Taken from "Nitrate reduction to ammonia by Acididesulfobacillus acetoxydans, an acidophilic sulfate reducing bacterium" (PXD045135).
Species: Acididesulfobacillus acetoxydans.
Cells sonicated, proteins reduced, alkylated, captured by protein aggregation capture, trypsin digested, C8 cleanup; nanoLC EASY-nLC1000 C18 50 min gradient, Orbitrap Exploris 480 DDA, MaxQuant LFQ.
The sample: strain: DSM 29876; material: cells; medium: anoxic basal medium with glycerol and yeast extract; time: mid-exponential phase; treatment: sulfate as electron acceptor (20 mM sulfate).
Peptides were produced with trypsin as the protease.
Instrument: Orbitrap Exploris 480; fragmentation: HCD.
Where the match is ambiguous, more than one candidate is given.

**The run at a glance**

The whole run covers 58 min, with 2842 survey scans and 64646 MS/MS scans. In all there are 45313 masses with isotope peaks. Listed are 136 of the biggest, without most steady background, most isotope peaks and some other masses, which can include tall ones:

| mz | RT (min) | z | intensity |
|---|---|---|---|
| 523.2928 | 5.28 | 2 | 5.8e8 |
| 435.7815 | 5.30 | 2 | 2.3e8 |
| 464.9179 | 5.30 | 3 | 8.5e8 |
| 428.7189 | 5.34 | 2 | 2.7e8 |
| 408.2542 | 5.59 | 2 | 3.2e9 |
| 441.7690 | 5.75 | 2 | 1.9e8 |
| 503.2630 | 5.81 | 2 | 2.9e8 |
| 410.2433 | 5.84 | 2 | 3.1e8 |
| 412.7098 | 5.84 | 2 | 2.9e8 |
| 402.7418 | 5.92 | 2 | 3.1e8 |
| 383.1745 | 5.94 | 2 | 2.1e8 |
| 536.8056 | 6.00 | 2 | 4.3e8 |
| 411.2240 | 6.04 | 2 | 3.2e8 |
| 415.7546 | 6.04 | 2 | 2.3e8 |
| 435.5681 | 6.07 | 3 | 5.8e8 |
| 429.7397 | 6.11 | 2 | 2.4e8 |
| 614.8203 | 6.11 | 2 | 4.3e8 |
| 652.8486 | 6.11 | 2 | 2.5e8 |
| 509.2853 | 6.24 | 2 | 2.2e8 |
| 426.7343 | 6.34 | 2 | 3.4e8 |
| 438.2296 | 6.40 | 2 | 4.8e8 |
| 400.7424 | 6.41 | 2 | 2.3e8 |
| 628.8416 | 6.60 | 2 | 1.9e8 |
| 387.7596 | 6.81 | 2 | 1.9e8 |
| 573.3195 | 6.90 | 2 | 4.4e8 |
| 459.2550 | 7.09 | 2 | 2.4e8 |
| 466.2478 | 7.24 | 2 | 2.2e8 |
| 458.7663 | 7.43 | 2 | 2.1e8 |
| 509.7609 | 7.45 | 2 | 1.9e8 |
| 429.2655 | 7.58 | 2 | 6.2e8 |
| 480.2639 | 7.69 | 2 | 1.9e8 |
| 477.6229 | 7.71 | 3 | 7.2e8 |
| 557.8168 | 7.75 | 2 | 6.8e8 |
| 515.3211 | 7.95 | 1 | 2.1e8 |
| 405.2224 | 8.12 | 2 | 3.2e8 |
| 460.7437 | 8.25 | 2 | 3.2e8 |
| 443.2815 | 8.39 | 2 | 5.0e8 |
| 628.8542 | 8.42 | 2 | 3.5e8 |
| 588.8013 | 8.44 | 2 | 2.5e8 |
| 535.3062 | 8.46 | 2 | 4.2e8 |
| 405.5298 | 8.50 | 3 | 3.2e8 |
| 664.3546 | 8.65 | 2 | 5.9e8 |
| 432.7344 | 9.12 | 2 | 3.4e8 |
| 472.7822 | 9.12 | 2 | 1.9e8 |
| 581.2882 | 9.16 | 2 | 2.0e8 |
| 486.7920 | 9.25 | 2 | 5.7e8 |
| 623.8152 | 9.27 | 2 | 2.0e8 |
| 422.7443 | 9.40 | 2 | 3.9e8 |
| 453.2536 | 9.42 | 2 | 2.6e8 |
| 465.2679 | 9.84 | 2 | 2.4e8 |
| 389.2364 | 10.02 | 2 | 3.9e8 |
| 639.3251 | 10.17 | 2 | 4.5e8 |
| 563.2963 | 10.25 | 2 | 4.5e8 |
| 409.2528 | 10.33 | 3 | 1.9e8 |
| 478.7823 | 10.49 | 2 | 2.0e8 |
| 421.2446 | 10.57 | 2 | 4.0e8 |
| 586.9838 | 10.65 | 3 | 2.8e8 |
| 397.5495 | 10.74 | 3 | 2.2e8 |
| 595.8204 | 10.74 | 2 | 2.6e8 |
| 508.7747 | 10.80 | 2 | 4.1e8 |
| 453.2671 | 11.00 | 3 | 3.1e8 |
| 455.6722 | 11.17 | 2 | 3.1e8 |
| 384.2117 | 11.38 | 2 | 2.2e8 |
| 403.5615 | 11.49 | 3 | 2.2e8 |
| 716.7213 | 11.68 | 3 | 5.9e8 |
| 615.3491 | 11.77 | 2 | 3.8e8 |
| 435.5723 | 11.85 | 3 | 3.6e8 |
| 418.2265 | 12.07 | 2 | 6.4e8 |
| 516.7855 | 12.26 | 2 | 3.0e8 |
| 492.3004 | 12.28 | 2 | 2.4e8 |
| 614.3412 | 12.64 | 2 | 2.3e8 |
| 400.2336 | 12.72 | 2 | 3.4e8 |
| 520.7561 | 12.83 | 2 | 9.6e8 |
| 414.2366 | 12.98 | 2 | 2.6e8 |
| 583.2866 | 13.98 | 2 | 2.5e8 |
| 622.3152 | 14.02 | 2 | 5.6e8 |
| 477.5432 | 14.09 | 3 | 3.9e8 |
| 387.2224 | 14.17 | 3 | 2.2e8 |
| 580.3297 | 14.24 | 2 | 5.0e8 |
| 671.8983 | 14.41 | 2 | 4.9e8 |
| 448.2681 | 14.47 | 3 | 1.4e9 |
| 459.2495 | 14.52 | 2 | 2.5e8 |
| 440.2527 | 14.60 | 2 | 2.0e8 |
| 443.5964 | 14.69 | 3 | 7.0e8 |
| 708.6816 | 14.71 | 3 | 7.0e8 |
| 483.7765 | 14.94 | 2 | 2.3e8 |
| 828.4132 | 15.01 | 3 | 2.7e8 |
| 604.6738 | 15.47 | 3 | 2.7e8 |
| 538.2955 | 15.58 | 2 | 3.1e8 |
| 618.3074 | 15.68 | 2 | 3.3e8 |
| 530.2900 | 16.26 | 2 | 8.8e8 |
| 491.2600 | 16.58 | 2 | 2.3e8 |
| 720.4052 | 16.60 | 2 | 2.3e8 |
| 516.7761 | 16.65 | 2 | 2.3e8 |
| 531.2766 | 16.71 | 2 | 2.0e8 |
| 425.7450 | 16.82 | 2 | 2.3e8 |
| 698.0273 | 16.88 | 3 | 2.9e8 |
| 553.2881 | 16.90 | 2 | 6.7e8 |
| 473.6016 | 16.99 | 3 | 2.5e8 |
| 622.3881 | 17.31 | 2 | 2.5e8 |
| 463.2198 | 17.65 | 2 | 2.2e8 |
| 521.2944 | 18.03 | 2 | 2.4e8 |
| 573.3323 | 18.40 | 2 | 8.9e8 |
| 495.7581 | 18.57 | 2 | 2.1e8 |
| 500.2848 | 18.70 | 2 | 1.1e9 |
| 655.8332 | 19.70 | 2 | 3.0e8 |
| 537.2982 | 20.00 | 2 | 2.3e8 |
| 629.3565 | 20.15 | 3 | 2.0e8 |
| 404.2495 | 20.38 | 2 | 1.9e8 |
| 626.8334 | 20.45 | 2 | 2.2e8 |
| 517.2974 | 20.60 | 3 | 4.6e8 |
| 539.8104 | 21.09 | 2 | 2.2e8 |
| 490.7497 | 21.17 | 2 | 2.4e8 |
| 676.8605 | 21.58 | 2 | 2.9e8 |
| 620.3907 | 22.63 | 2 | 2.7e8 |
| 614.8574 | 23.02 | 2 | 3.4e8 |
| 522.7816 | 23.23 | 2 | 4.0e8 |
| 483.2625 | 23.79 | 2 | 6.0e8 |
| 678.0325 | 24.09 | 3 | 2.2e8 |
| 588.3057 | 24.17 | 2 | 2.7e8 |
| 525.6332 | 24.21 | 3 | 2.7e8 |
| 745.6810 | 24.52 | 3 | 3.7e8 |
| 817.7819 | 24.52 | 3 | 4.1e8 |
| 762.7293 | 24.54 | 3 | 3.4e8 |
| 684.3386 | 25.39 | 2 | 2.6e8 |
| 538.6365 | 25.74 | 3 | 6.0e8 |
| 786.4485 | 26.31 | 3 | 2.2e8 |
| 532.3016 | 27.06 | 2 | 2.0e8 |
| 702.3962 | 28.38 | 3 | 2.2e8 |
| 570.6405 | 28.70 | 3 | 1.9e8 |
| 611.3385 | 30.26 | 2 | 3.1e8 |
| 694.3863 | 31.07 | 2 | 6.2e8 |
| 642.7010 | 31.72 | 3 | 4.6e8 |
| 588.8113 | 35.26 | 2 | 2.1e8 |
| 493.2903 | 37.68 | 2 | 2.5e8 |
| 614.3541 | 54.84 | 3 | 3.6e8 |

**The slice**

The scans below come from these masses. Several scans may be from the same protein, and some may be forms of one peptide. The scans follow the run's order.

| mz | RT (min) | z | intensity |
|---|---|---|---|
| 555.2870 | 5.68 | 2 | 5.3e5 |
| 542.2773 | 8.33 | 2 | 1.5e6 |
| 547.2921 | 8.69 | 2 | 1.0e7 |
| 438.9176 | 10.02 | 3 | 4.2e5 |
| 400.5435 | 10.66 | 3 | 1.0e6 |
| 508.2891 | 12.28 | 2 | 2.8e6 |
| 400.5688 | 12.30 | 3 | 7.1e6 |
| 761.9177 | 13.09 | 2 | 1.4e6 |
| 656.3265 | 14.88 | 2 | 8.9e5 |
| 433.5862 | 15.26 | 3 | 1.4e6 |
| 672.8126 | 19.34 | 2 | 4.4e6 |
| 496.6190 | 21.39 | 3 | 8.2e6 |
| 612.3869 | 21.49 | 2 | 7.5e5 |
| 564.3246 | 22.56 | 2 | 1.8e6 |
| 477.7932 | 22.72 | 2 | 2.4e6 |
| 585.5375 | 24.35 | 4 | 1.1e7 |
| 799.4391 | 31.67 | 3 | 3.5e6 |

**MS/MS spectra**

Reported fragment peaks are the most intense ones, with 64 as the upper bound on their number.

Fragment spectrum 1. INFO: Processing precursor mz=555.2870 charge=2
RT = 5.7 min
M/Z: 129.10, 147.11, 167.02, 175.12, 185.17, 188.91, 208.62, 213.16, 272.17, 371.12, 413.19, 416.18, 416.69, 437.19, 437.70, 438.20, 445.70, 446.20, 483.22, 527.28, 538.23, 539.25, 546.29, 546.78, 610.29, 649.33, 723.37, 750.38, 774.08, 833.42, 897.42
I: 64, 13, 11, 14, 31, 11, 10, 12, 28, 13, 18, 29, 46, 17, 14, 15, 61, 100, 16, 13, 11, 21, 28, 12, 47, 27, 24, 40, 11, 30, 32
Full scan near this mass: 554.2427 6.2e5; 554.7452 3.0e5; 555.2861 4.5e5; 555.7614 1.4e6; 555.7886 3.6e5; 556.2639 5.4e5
Putative peptide: VIM[Oxidation]TTTNGTR, high, 90%
Explained peaks: y1 175.12, y6 649.33, y7 750.38, y8 897.42, b2 213.16, y8-64 833.42, a2 185.17, prec-17(2+) 546.78

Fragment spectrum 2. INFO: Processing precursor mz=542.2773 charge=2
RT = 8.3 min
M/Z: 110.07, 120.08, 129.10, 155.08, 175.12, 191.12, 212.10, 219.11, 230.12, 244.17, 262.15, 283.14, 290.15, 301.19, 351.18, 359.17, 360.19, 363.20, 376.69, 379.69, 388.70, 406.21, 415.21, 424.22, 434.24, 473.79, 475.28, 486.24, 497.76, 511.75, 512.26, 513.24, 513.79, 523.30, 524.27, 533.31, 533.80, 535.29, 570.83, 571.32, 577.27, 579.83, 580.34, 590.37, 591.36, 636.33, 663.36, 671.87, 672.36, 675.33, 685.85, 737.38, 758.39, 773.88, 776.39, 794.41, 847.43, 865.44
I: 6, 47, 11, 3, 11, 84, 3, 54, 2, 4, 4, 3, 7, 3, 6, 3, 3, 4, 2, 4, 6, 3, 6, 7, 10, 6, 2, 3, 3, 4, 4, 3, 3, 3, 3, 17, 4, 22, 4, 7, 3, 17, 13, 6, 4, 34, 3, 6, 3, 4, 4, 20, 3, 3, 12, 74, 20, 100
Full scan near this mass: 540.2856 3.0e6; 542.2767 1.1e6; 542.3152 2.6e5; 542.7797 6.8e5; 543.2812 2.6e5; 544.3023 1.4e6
Putative peptide: AFAGTTTATSR, very high, 99%
Explained peaks: y1 175.12, y2 262.15, y3 363.20, y4 434.24, y5 535.29, y6 636.33, y7 737.38, y8 794.41, y9 865.44, b2 219.11, b3 290.15, y7-18(2+) 360.19, y8-18 776.39, y8-18(2+) 388.70, y9-18 847.43, y9-18(2+) 424.22, y10-18(2+) 497.76, a2 191.12, internal AGT-18 212.10, internal AGT 230.12, F immonium 120.08

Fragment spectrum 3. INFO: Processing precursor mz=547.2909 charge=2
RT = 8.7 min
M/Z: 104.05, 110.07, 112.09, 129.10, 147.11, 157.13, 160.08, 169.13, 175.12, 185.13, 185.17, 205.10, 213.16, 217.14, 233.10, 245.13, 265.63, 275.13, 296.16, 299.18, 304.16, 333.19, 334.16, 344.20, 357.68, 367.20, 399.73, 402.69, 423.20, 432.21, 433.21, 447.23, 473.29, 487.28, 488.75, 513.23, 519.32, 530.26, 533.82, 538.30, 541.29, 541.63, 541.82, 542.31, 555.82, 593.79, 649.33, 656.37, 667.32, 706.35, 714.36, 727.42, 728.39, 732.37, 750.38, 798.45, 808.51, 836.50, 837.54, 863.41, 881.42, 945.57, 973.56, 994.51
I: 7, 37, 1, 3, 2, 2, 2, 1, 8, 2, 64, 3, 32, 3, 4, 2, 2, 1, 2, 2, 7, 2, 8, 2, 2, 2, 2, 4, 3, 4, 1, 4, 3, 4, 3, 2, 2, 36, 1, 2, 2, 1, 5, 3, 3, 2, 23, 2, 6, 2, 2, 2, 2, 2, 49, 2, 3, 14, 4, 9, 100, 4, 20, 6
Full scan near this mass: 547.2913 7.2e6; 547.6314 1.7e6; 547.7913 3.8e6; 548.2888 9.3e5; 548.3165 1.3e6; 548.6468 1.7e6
Against scan 1, this peptide measures about 15.99 Da lighter. The peaks in common include that scan's b2, y1, y6 and y7. Shifted by that mass: scan 1's y8 to 881.42.
Putative peptide: VIMTTTNGTR, very high, 99%
Explained peaks: y1 175.12, y3 333.19, y4 447.23, y6 649.33, y7 750.38, y8 881.42, y9 994.51, b2 213.16, b3 344.20, y7-18 732.37, y8-18 863.41, y8-18(2+) 432.21, y9-18(2+) 488.75, a2 185.17, internal MT-28 205.10, internal IM-28 217.14, internal MT 233.10, internal IM 245.13, M immonium 104.05, R-17 immonium 112.09
Probable co-eluting peptide: ALLRPVGEHHPEER, charge 3, m/z 547.30; its peaks: y2 304.16, y3 433.21, y4 530.26, y5 667.32, b8 836.50, b9 973.56

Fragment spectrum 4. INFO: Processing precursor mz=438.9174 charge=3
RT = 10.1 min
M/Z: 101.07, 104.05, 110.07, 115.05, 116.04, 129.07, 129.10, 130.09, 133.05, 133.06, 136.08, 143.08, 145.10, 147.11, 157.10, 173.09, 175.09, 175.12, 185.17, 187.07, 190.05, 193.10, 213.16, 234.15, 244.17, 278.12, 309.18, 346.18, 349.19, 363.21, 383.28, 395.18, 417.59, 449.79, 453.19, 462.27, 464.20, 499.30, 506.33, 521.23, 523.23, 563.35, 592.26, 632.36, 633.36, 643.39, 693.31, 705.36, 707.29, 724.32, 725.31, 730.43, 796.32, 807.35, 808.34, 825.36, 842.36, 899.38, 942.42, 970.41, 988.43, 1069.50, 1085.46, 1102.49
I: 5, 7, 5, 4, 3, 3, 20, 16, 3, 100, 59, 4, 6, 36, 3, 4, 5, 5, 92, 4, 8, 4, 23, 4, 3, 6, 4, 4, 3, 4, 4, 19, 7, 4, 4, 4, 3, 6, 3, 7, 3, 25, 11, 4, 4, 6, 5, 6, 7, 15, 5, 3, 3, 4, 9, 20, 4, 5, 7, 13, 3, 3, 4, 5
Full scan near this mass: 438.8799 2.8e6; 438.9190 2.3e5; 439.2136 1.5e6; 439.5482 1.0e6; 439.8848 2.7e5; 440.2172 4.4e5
Putative peptide: [Acetyl]-M[Oxidation]NIRPSAAIRK, high, 90%
Explained peaks: y1 147.11, y4(2+) 244.17, y8(2+) 449.79, y9(2+) 506.33, y10(2+) 563.35, b1 190.05, y1-18 129.10, y1-17 130.09, prec-64(3+) 417.59, M immonium 104.05

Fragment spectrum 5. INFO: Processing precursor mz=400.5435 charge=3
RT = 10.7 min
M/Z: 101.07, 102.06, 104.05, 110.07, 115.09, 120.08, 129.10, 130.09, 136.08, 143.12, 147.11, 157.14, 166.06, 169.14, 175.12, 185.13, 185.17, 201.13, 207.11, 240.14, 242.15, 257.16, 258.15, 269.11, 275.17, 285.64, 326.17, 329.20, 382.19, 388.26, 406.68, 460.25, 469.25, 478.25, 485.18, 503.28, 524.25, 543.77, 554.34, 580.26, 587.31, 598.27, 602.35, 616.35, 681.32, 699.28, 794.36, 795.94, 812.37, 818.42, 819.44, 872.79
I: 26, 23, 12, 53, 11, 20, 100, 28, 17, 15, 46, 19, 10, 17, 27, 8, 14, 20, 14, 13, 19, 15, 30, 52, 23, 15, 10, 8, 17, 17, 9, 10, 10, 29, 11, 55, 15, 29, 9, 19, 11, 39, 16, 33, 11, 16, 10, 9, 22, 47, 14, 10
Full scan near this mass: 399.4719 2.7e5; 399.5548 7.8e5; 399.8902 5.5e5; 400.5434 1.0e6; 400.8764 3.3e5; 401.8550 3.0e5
Putative peptide: LMHSEVDIQK, very high, 99%
Explained peaks: y1 147.11, y2 275.17, y3 388.26, y4 503.28, y5 602.35, y7 818.42, y8(2+) 478.25, y9(2+) 543.77, b3 382.19, b5 598.27, b7 812.37, b7(2+) 406.68, y1-18 129.10, y1-17 130.09, y2-18 257.16, y2-17 258.15, y8-18(2+) 469.25, b5-18 580.26, b7-18 794.36, internal IQ 242.15, internal MH 269.11, internal MHSE 485.18, Q immonium 101.07, E immonium 102.06, M immonium 104.05, H immonium 110.07

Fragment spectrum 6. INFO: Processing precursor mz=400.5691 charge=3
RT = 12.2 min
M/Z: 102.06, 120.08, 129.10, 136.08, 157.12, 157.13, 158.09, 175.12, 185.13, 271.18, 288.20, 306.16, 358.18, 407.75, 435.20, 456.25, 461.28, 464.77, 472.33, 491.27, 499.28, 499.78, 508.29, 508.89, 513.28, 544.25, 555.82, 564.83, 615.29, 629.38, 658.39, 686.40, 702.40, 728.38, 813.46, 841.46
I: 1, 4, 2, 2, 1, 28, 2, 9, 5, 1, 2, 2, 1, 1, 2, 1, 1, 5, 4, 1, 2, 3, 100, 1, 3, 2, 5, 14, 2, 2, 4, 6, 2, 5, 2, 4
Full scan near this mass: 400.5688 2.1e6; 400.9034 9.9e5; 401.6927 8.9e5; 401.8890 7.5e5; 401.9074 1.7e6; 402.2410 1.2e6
Putative peptide: ALSNRGEALIR, very high, 99%
Explained peaks: y1 175.12, y2 288.20, y4 472.33, y6 658.39, y7(2+) 407.75, y8(2+) 464.77, y9(2+) 508.29, y10(2+) 564.83, b2 185.13, b7 728.38, y1-17 158.09, y2-17 271.18, y8-17(2+) 456.25, y9-18(2+) 499.28, y10-18(2+) 555.82, a2 157.13, internal SNR 358.18, E immonium 102.06

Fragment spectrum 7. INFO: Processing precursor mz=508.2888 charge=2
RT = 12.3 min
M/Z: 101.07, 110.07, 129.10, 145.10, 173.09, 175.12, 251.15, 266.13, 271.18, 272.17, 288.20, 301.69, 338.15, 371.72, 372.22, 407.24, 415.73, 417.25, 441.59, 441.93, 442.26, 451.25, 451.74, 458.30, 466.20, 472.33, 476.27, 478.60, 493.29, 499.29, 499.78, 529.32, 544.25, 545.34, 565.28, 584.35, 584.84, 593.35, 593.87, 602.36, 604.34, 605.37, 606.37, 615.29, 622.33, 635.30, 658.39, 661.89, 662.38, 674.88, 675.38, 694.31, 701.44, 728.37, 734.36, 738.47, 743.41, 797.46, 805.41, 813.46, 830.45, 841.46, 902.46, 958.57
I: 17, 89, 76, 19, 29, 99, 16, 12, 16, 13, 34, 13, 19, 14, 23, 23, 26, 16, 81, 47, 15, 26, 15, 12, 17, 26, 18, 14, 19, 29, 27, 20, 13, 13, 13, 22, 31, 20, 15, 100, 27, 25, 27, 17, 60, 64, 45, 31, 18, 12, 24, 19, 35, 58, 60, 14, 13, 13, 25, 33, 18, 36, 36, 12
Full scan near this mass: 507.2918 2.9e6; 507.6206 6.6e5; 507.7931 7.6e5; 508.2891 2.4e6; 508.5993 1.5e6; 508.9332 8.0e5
Against scan 6, this peptide measures about 184.12 Da lighter. The two peak together, so the shorter may have broken off the longer in the ion source. The peaks in common include scan 6's y1, y2, y4 and y6. Shifted by that mass: that scan's b7 to 544.25 (b5 here).
Putative peptide: SNRGEALIR, very high, 98%
Explained peaks: y1 175.12, y2 288.20, y4 472.33, y6 658.39, b5 544.25, b6 615.29, b7 728.37, b8 841.46, y2-17 271.18, y5-17 584.35, y7-17 797.46, a8 813.46, prec-18(2+) 499.29, prec-17(2+) 499.78

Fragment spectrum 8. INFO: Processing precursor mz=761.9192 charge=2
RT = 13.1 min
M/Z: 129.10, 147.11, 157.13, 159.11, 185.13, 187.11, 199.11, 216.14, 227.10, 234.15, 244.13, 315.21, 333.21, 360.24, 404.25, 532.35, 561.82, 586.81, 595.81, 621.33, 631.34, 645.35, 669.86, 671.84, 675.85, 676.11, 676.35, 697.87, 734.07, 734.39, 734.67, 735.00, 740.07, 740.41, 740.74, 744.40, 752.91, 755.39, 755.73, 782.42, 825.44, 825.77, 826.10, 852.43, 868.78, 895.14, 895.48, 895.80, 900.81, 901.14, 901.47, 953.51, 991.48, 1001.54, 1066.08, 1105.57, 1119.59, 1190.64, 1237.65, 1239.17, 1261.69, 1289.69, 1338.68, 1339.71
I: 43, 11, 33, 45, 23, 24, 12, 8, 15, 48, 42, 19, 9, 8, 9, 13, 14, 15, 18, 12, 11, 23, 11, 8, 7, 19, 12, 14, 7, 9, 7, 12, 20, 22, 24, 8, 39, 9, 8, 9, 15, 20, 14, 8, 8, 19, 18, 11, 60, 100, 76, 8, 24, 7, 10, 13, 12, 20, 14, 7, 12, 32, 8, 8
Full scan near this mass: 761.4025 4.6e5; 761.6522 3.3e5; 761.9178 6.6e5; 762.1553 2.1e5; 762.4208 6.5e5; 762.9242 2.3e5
Putative peptide: AITDTFRADKAVSK, very high, 99%
Explained peaks: y1 147.11, y2 234.15, y3 333.21, y4 404.25, y5 532.35, y10(2+) 561.82, y11 1237.65, y12 1338.68, y12(2+) 669.86, b2 185.13, b9 991.48, b10 1119.59, b11 1190.64, b11(2+) 595.81, b12 1289.69, b12(2+) 645.35, y1-18 129.10, y2-18 216.14, y3-18 315.21, b11-18(2+) 586.81, a2 157.13, a12 1261.69, prec-18(2+) 752.91

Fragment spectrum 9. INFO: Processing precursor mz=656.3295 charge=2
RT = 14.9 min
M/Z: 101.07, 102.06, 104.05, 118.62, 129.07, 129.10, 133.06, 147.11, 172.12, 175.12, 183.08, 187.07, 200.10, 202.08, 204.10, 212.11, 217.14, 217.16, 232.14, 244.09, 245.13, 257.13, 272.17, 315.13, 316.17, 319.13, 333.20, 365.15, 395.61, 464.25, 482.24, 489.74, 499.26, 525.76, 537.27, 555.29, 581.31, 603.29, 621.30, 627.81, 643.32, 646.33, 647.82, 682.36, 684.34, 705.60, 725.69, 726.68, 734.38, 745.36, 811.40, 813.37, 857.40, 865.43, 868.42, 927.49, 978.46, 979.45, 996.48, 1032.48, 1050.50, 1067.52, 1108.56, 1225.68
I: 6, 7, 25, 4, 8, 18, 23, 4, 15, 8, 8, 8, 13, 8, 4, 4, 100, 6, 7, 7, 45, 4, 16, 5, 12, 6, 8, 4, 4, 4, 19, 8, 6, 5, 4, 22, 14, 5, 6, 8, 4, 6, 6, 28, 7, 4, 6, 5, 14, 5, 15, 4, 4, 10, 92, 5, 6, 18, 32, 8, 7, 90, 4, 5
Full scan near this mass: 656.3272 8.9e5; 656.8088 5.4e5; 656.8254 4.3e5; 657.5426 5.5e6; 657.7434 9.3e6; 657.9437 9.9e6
Putative peptide: MIAQGETVSYGR, very high, 99%
Explained peaks: y1 175.12, y2 232.14, y4 482.24, y5 581.31, y6 682.36, y7 811.40, y8 868.42, y9 996.48, y10 1067.52, b2 245.13, b3 316.17, y9-17 979.45, y9-18(2+) 489.74, a2 217.14, prec-17(2+) 647.82, internal GE 187.07, internal AQ 200.10, internal AQG 257.13, internal QGE 315.13, Q immonium 101.07, E immonium 102.06, M immonium 104.05
Probable co-eluting peptide: SNYKQIMGADAN, charge 2, m/z 656.31; its peaks: y1 133.06, b2 202.08, y2 204.10, b3 365.15, b5 621.30, b6 734.38, b7 865.43

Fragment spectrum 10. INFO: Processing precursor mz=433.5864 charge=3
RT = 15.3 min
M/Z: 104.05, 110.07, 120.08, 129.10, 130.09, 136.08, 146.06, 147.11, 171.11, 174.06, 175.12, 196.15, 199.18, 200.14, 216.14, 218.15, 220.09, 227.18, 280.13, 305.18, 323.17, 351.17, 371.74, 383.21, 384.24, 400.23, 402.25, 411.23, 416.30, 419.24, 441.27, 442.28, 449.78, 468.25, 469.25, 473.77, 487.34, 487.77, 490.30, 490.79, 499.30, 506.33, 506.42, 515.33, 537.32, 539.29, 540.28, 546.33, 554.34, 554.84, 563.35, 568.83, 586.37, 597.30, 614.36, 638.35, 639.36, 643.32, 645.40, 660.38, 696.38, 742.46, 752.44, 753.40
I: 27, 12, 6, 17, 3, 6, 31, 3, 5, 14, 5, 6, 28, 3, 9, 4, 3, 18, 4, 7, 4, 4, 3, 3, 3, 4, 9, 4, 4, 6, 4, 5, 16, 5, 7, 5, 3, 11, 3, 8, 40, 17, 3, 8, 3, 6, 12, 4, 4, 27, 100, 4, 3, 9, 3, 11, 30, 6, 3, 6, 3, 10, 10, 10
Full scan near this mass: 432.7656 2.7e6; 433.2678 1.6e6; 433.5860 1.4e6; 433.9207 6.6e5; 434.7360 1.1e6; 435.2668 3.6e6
Relative to scan 4, this peptide measures about 15.99 Da lighter. Recurring here: that scan's y1, y8(2+), y9(2+) and y10(2+). Moved by the same mass: that scan's b1 to 174.06.
Putative peptide: [Acetyl]-MNIRPSAAIRK, very high, 99%
Explained peaks: y1 147.11, y3 416.30, y4 487.34, y6 645.40, y7 742.46, y7(2+) 371.74, y8(2+) 449.78, y9(2+) 506.33, y10(2+) 563.35, b1 174.06, y1-18 129.10, y1-17 130.09, y3-17(2+) 200.14, y8-17(2+) 441.27, y10-18(2+) 554.34, y10-17(2+) 554.84, b4-18 539.29, a1 146.06, internal NIR 384.24, M immonium 104.05

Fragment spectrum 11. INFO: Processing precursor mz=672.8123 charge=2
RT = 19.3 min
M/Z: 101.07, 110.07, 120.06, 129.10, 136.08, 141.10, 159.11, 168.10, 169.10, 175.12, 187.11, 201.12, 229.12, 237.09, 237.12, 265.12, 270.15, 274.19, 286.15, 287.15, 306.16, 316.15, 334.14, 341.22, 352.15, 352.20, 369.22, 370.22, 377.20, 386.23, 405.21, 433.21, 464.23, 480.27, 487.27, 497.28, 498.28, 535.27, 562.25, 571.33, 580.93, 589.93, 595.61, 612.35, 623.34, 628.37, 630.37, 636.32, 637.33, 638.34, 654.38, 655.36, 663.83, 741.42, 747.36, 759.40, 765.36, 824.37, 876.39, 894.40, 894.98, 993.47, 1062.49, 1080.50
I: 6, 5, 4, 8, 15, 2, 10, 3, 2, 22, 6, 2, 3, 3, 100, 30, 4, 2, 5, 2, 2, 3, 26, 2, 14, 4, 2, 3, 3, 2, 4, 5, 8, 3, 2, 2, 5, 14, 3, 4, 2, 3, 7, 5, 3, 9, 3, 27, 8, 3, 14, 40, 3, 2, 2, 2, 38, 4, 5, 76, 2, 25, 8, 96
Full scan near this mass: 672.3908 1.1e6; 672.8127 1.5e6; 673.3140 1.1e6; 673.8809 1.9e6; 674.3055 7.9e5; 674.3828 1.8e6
Putative peptide: TYSVEETASAMR, very high, 99%
Explained peaks: y1 175.12, y2 306.16, y3 377.20, y4 464.23, y5 535.27, y6 636.32, y7 765.36, y8 894.40, y9 993.47, y10 1080.50, b2 265.12, b3 352.15, y8-18 876.39, y10-18 1062.49, b3-18 334.14, b4-18 433.21, b5-18 562.25, a2 237.12, internal SV-28 159.11, internal SV-18 169.10, internal SV 187.11, internal VE-28 201.12, internal VE 229.12, internal SVE 316.15, Y immonium 136.08

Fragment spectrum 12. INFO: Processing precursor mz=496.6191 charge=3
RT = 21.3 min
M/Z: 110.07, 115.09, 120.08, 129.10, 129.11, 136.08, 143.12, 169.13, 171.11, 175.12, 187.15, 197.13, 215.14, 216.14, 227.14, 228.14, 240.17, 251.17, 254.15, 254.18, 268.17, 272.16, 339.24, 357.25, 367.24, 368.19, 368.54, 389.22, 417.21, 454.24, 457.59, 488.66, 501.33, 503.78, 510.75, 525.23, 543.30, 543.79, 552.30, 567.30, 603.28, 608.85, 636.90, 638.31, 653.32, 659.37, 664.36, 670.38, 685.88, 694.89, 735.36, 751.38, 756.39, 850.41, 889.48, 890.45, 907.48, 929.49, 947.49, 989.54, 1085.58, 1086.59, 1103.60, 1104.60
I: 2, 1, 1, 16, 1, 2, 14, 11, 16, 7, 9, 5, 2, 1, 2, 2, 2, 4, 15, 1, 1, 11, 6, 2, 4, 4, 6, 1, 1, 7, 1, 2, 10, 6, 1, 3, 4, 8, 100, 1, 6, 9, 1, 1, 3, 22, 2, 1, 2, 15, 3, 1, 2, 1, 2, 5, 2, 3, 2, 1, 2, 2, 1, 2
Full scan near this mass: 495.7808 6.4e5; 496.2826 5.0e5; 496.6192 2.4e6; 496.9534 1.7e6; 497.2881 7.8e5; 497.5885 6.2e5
Putative peptide: VATIPVGYADGLRR, very high, 99%
Explained peaks: y1 175.12, y4 501.33, y4(2+) 251.17, y8 907.48, y8(2+) 454.24, y9(2+) 503.78, y10 1103.60, y10(2+) 552.30, y11(2+) 608.85, y12(2+) 659.37, y13(2+) 694.89, b2 171.11, b3 272.16, y8-17 890.45, y10-18(2+) 543.30, y10-17(2+) 543.79, y13-18(2+) 685.88, b3-18 254.15, b4-18 367.24, a2 143.12, internal PV-28 169.13, internal TI-28 187.15, internal PV 197.13, internal TI 215.14, internal PVGY 417.21, internal PVGYAD 603.28, R immonium 129.11, Y immonium 136.08, y10 iso1 1104.60

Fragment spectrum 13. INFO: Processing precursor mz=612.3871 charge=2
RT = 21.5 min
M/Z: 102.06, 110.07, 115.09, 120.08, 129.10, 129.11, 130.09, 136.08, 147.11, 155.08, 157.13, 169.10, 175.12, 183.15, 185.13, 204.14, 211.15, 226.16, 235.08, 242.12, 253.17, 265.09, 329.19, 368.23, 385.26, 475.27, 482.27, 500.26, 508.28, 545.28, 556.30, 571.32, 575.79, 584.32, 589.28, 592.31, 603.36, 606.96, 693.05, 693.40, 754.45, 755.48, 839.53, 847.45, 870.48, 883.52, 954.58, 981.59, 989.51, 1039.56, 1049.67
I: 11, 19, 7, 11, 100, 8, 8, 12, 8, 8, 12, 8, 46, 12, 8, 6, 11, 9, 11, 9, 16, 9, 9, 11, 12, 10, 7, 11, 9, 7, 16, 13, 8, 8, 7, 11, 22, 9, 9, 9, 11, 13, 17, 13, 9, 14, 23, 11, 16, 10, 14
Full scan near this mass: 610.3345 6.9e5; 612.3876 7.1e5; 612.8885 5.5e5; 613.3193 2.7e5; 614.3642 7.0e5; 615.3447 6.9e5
Putative peptide: LRAQGLSIPLR, high, 90%
Explained peaks: y1 175.12, y3 385.26, y7 755.48, y9 954.58, b8 839.53, b10 1049.67, y3-17 368.23, b2-17 253.17

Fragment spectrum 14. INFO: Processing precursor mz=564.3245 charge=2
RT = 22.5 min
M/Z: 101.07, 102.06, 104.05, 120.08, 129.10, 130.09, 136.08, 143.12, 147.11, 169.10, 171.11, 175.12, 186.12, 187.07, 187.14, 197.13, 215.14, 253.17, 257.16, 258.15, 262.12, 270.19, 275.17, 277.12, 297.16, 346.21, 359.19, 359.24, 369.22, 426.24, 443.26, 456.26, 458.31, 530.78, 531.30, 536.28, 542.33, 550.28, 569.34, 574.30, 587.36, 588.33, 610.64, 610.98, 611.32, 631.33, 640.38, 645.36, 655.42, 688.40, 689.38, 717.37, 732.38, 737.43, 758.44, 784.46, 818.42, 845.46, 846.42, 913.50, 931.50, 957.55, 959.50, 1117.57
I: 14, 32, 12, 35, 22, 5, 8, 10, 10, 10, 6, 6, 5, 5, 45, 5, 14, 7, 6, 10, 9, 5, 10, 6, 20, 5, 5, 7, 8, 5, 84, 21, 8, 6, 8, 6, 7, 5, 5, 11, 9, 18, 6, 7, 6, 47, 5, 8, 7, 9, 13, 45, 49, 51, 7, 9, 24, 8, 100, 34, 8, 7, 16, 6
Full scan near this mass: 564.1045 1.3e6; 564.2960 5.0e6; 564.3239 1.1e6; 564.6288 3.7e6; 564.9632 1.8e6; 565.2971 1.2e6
Putative peptide: TIEEIVAAGPK, very high, 99%
Explained peaks: y1 147.11, y5 443.26, y6 542.33, y7 655.42, y8 784.46, y9 913.50, b2 215.14, y1-18 129.10, y1-17 130.09, y5-17 426.24, b2-18 197.13, a2 187.14, internal AAGP 297.16, E immonium 102.06
Probable co-eluting peptide: IRFNGEELTGMPAQK, charge 3, m/z 564.30; its peaks: b2 270.19, y2 275.17, y3 346.21, y5 574.30, b5 588.33, y6 631.33, b6 717.37, y7 732.38, y8 845.46, b7 846.42, b8 959.50, b10 1117.57

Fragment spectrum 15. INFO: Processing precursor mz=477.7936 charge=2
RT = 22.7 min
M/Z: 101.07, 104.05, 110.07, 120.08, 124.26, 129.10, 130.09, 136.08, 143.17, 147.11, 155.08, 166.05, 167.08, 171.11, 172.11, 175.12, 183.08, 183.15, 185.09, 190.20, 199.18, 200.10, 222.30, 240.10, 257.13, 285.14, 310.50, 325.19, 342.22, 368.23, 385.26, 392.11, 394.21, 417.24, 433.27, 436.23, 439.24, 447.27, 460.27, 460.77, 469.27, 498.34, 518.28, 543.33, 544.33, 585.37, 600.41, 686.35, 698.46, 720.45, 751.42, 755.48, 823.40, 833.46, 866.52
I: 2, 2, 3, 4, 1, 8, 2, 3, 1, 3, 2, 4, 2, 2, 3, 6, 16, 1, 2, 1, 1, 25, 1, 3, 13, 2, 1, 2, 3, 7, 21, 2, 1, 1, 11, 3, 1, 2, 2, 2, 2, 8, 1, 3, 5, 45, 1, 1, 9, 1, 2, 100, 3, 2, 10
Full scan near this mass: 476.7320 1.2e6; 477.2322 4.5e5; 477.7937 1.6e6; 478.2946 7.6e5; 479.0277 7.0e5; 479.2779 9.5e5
Compared with scan 13, the neutral mass is about 269.19 Da lighter. Shared peaks include that scan's y1, y3 and y7.
Putative peptide: AQGLSIPLR, very high, 99%
Explained peaks: y1 175.12, y3 385.26, y4 498.34, y5 585.37, y6 698.46, y7 755.48, b2 200.10, b3 257.13, y3-17 368.23, y8-17 866.52, y8-18(2+) 433.27, b2-17 183.08, b3-17 240.10, a2 172.11, internal GL 171.11, Q immonium 101.07

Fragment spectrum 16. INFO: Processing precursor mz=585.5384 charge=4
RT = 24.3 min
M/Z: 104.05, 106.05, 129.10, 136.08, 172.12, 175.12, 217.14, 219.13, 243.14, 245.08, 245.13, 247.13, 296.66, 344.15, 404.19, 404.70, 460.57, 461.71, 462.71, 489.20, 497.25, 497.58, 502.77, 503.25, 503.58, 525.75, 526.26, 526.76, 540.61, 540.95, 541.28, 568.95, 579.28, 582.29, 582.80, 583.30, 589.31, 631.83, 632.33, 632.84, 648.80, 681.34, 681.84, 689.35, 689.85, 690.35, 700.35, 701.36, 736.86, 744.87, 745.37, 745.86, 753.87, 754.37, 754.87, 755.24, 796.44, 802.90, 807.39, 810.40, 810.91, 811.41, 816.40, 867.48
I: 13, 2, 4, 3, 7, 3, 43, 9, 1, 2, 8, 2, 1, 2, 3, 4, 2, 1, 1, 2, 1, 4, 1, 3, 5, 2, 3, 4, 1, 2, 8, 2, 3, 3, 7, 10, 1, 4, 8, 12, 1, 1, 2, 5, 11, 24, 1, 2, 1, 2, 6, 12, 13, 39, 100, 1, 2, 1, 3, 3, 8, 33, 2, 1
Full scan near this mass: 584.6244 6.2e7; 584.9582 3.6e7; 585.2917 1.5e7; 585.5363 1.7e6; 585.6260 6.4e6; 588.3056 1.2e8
Putative peptide: unknown

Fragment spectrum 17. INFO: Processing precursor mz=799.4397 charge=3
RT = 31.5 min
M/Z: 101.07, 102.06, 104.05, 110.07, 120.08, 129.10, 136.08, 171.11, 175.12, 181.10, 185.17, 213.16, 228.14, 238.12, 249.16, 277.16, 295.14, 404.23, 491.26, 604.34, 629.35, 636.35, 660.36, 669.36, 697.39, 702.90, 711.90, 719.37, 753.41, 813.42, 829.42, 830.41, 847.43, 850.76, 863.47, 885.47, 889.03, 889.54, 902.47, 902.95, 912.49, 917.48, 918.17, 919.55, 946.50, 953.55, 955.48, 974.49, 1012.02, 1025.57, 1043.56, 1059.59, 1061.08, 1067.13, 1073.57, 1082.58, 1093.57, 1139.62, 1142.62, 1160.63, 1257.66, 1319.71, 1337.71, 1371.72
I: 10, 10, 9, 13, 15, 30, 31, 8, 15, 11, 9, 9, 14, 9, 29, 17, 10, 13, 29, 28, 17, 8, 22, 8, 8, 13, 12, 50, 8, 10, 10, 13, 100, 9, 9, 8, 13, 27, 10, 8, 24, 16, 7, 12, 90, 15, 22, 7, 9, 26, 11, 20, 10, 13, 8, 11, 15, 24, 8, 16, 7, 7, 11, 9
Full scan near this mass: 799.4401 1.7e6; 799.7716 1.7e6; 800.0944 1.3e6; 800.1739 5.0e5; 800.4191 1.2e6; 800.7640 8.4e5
Putative peptide: IYGSKTYVLGGPTLVQDISGATR, very high, 99%
Explained peaks: y1 175.12, y4 404.23, y5 491.26, y6 604.34, y7 719.37, y8 847.43, y9 946.50, y10 1059.59, y11 1160.63, y12(2+) 629.35, y14 1371.72, b2 277.16, b7 813.42, b8 912.49, b9 1025.57, b10 1082.58, b11 1139.62, b13 1337.71, b13(2+) 669.36, b21(2+) 1061.08, y8-18 829.42, y8-17 830.41, y11-18 1142.62, b13-18 1319.71, b13-18(2+) 660.36, a2 249.16, internal LG 171.11, internal VL-28 185.17, internal VL 213.16, internal VQ 228.14, Q immonium 101.07, Y immonium 136.08

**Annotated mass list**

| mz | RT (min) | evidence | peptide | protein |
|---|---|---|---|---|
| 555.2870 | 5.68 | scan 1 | VIM[Oxidation]TTTNGTR | comB |
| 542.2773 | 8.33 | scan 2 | AFAGTTTATSR | Carboxypeptidase, regulatory domain protein (A0A8S0XUP0) |
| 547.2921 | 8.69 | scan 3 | VIMTTTNGTR | comB |
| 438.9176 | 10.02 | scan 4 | [Acetyl]-M[Oxidation]NIRPSAAIRK | Antitoxin (A0A8S0WZZ1) |
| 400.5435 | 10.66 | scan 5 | LMHSEVDIQK | Antitoxin (A0A8S0WZZ1) |
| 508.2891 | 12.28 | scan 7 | SNRGEALIR | Alanine racemase (A0A8S0XB27) |
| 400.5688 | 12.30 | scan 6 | ALSNRGEALIR | Alanine racemase (A0A8S0XB27) |
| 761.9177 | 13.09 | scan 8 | AITDTFRADKAVSK | Multiple sugar-binding periplasmic receptor ChvE (A0A8S0WW24) |
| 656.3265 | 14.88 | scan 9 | MIAQGETVSYGR | Alanine racemase (A0A8S0XB27) |
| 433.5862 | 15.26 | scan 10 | [Acetyl]-MNIRPSAAIRK | Antitoxin (A0A8S0WZZ1) |
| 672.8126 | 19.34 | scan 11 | TYSVEETASAMR | Antitoxin (A0A8S0WZZ1) |
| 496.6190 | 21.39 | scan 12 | VATIPVGYADGLRR | Alanine racemase (A0A8S0XB27) |
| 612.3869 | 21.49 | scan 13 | LRAQGLSIPLR | Alanine racemase (A0A8S0XB27) |
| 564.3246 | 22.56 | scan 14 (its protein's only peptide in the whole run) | TIEEIVAAGPK | CobQ/CobB/MinD/ParA nucleotide binding domain protein (A0A8S0X160) (rests on one peptide) |
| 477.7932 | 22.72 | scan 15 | AQGLSIPLR | Alanine racemase (A0A8S0XB27) |
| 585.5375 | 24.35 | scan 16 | unknown | - |
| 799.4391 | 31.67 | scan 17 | IYGSKTYVLGGPTLVQDISGATR | Carboxypeptidase, regulatory domain protein (A0A8S0XUP0) |

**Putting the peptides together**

- Scans 2 and 17: 2 peptides of Carboxypeptidase, regulatory domain protein (DEACI_0243, A0A8S0XUP0). These scans cover residues 25-35 and 198-220 of its 1432 residues.
- Scans 4, 5, 10 and 11: 3 peptides of Antitoxin (DEACI_1997, A0A8S0WZZ1). These scans cover residues 2-12, 59-68 and 71-82 of its 94 residues.
- Scans 6, 7, 9, 12, 13 and 15: 6 peptides of Alanine racemase (DEACI_1339, A0A8S0XB27). These scans cover residues 188-198, 253-264 and 274-298 of its 371 residues.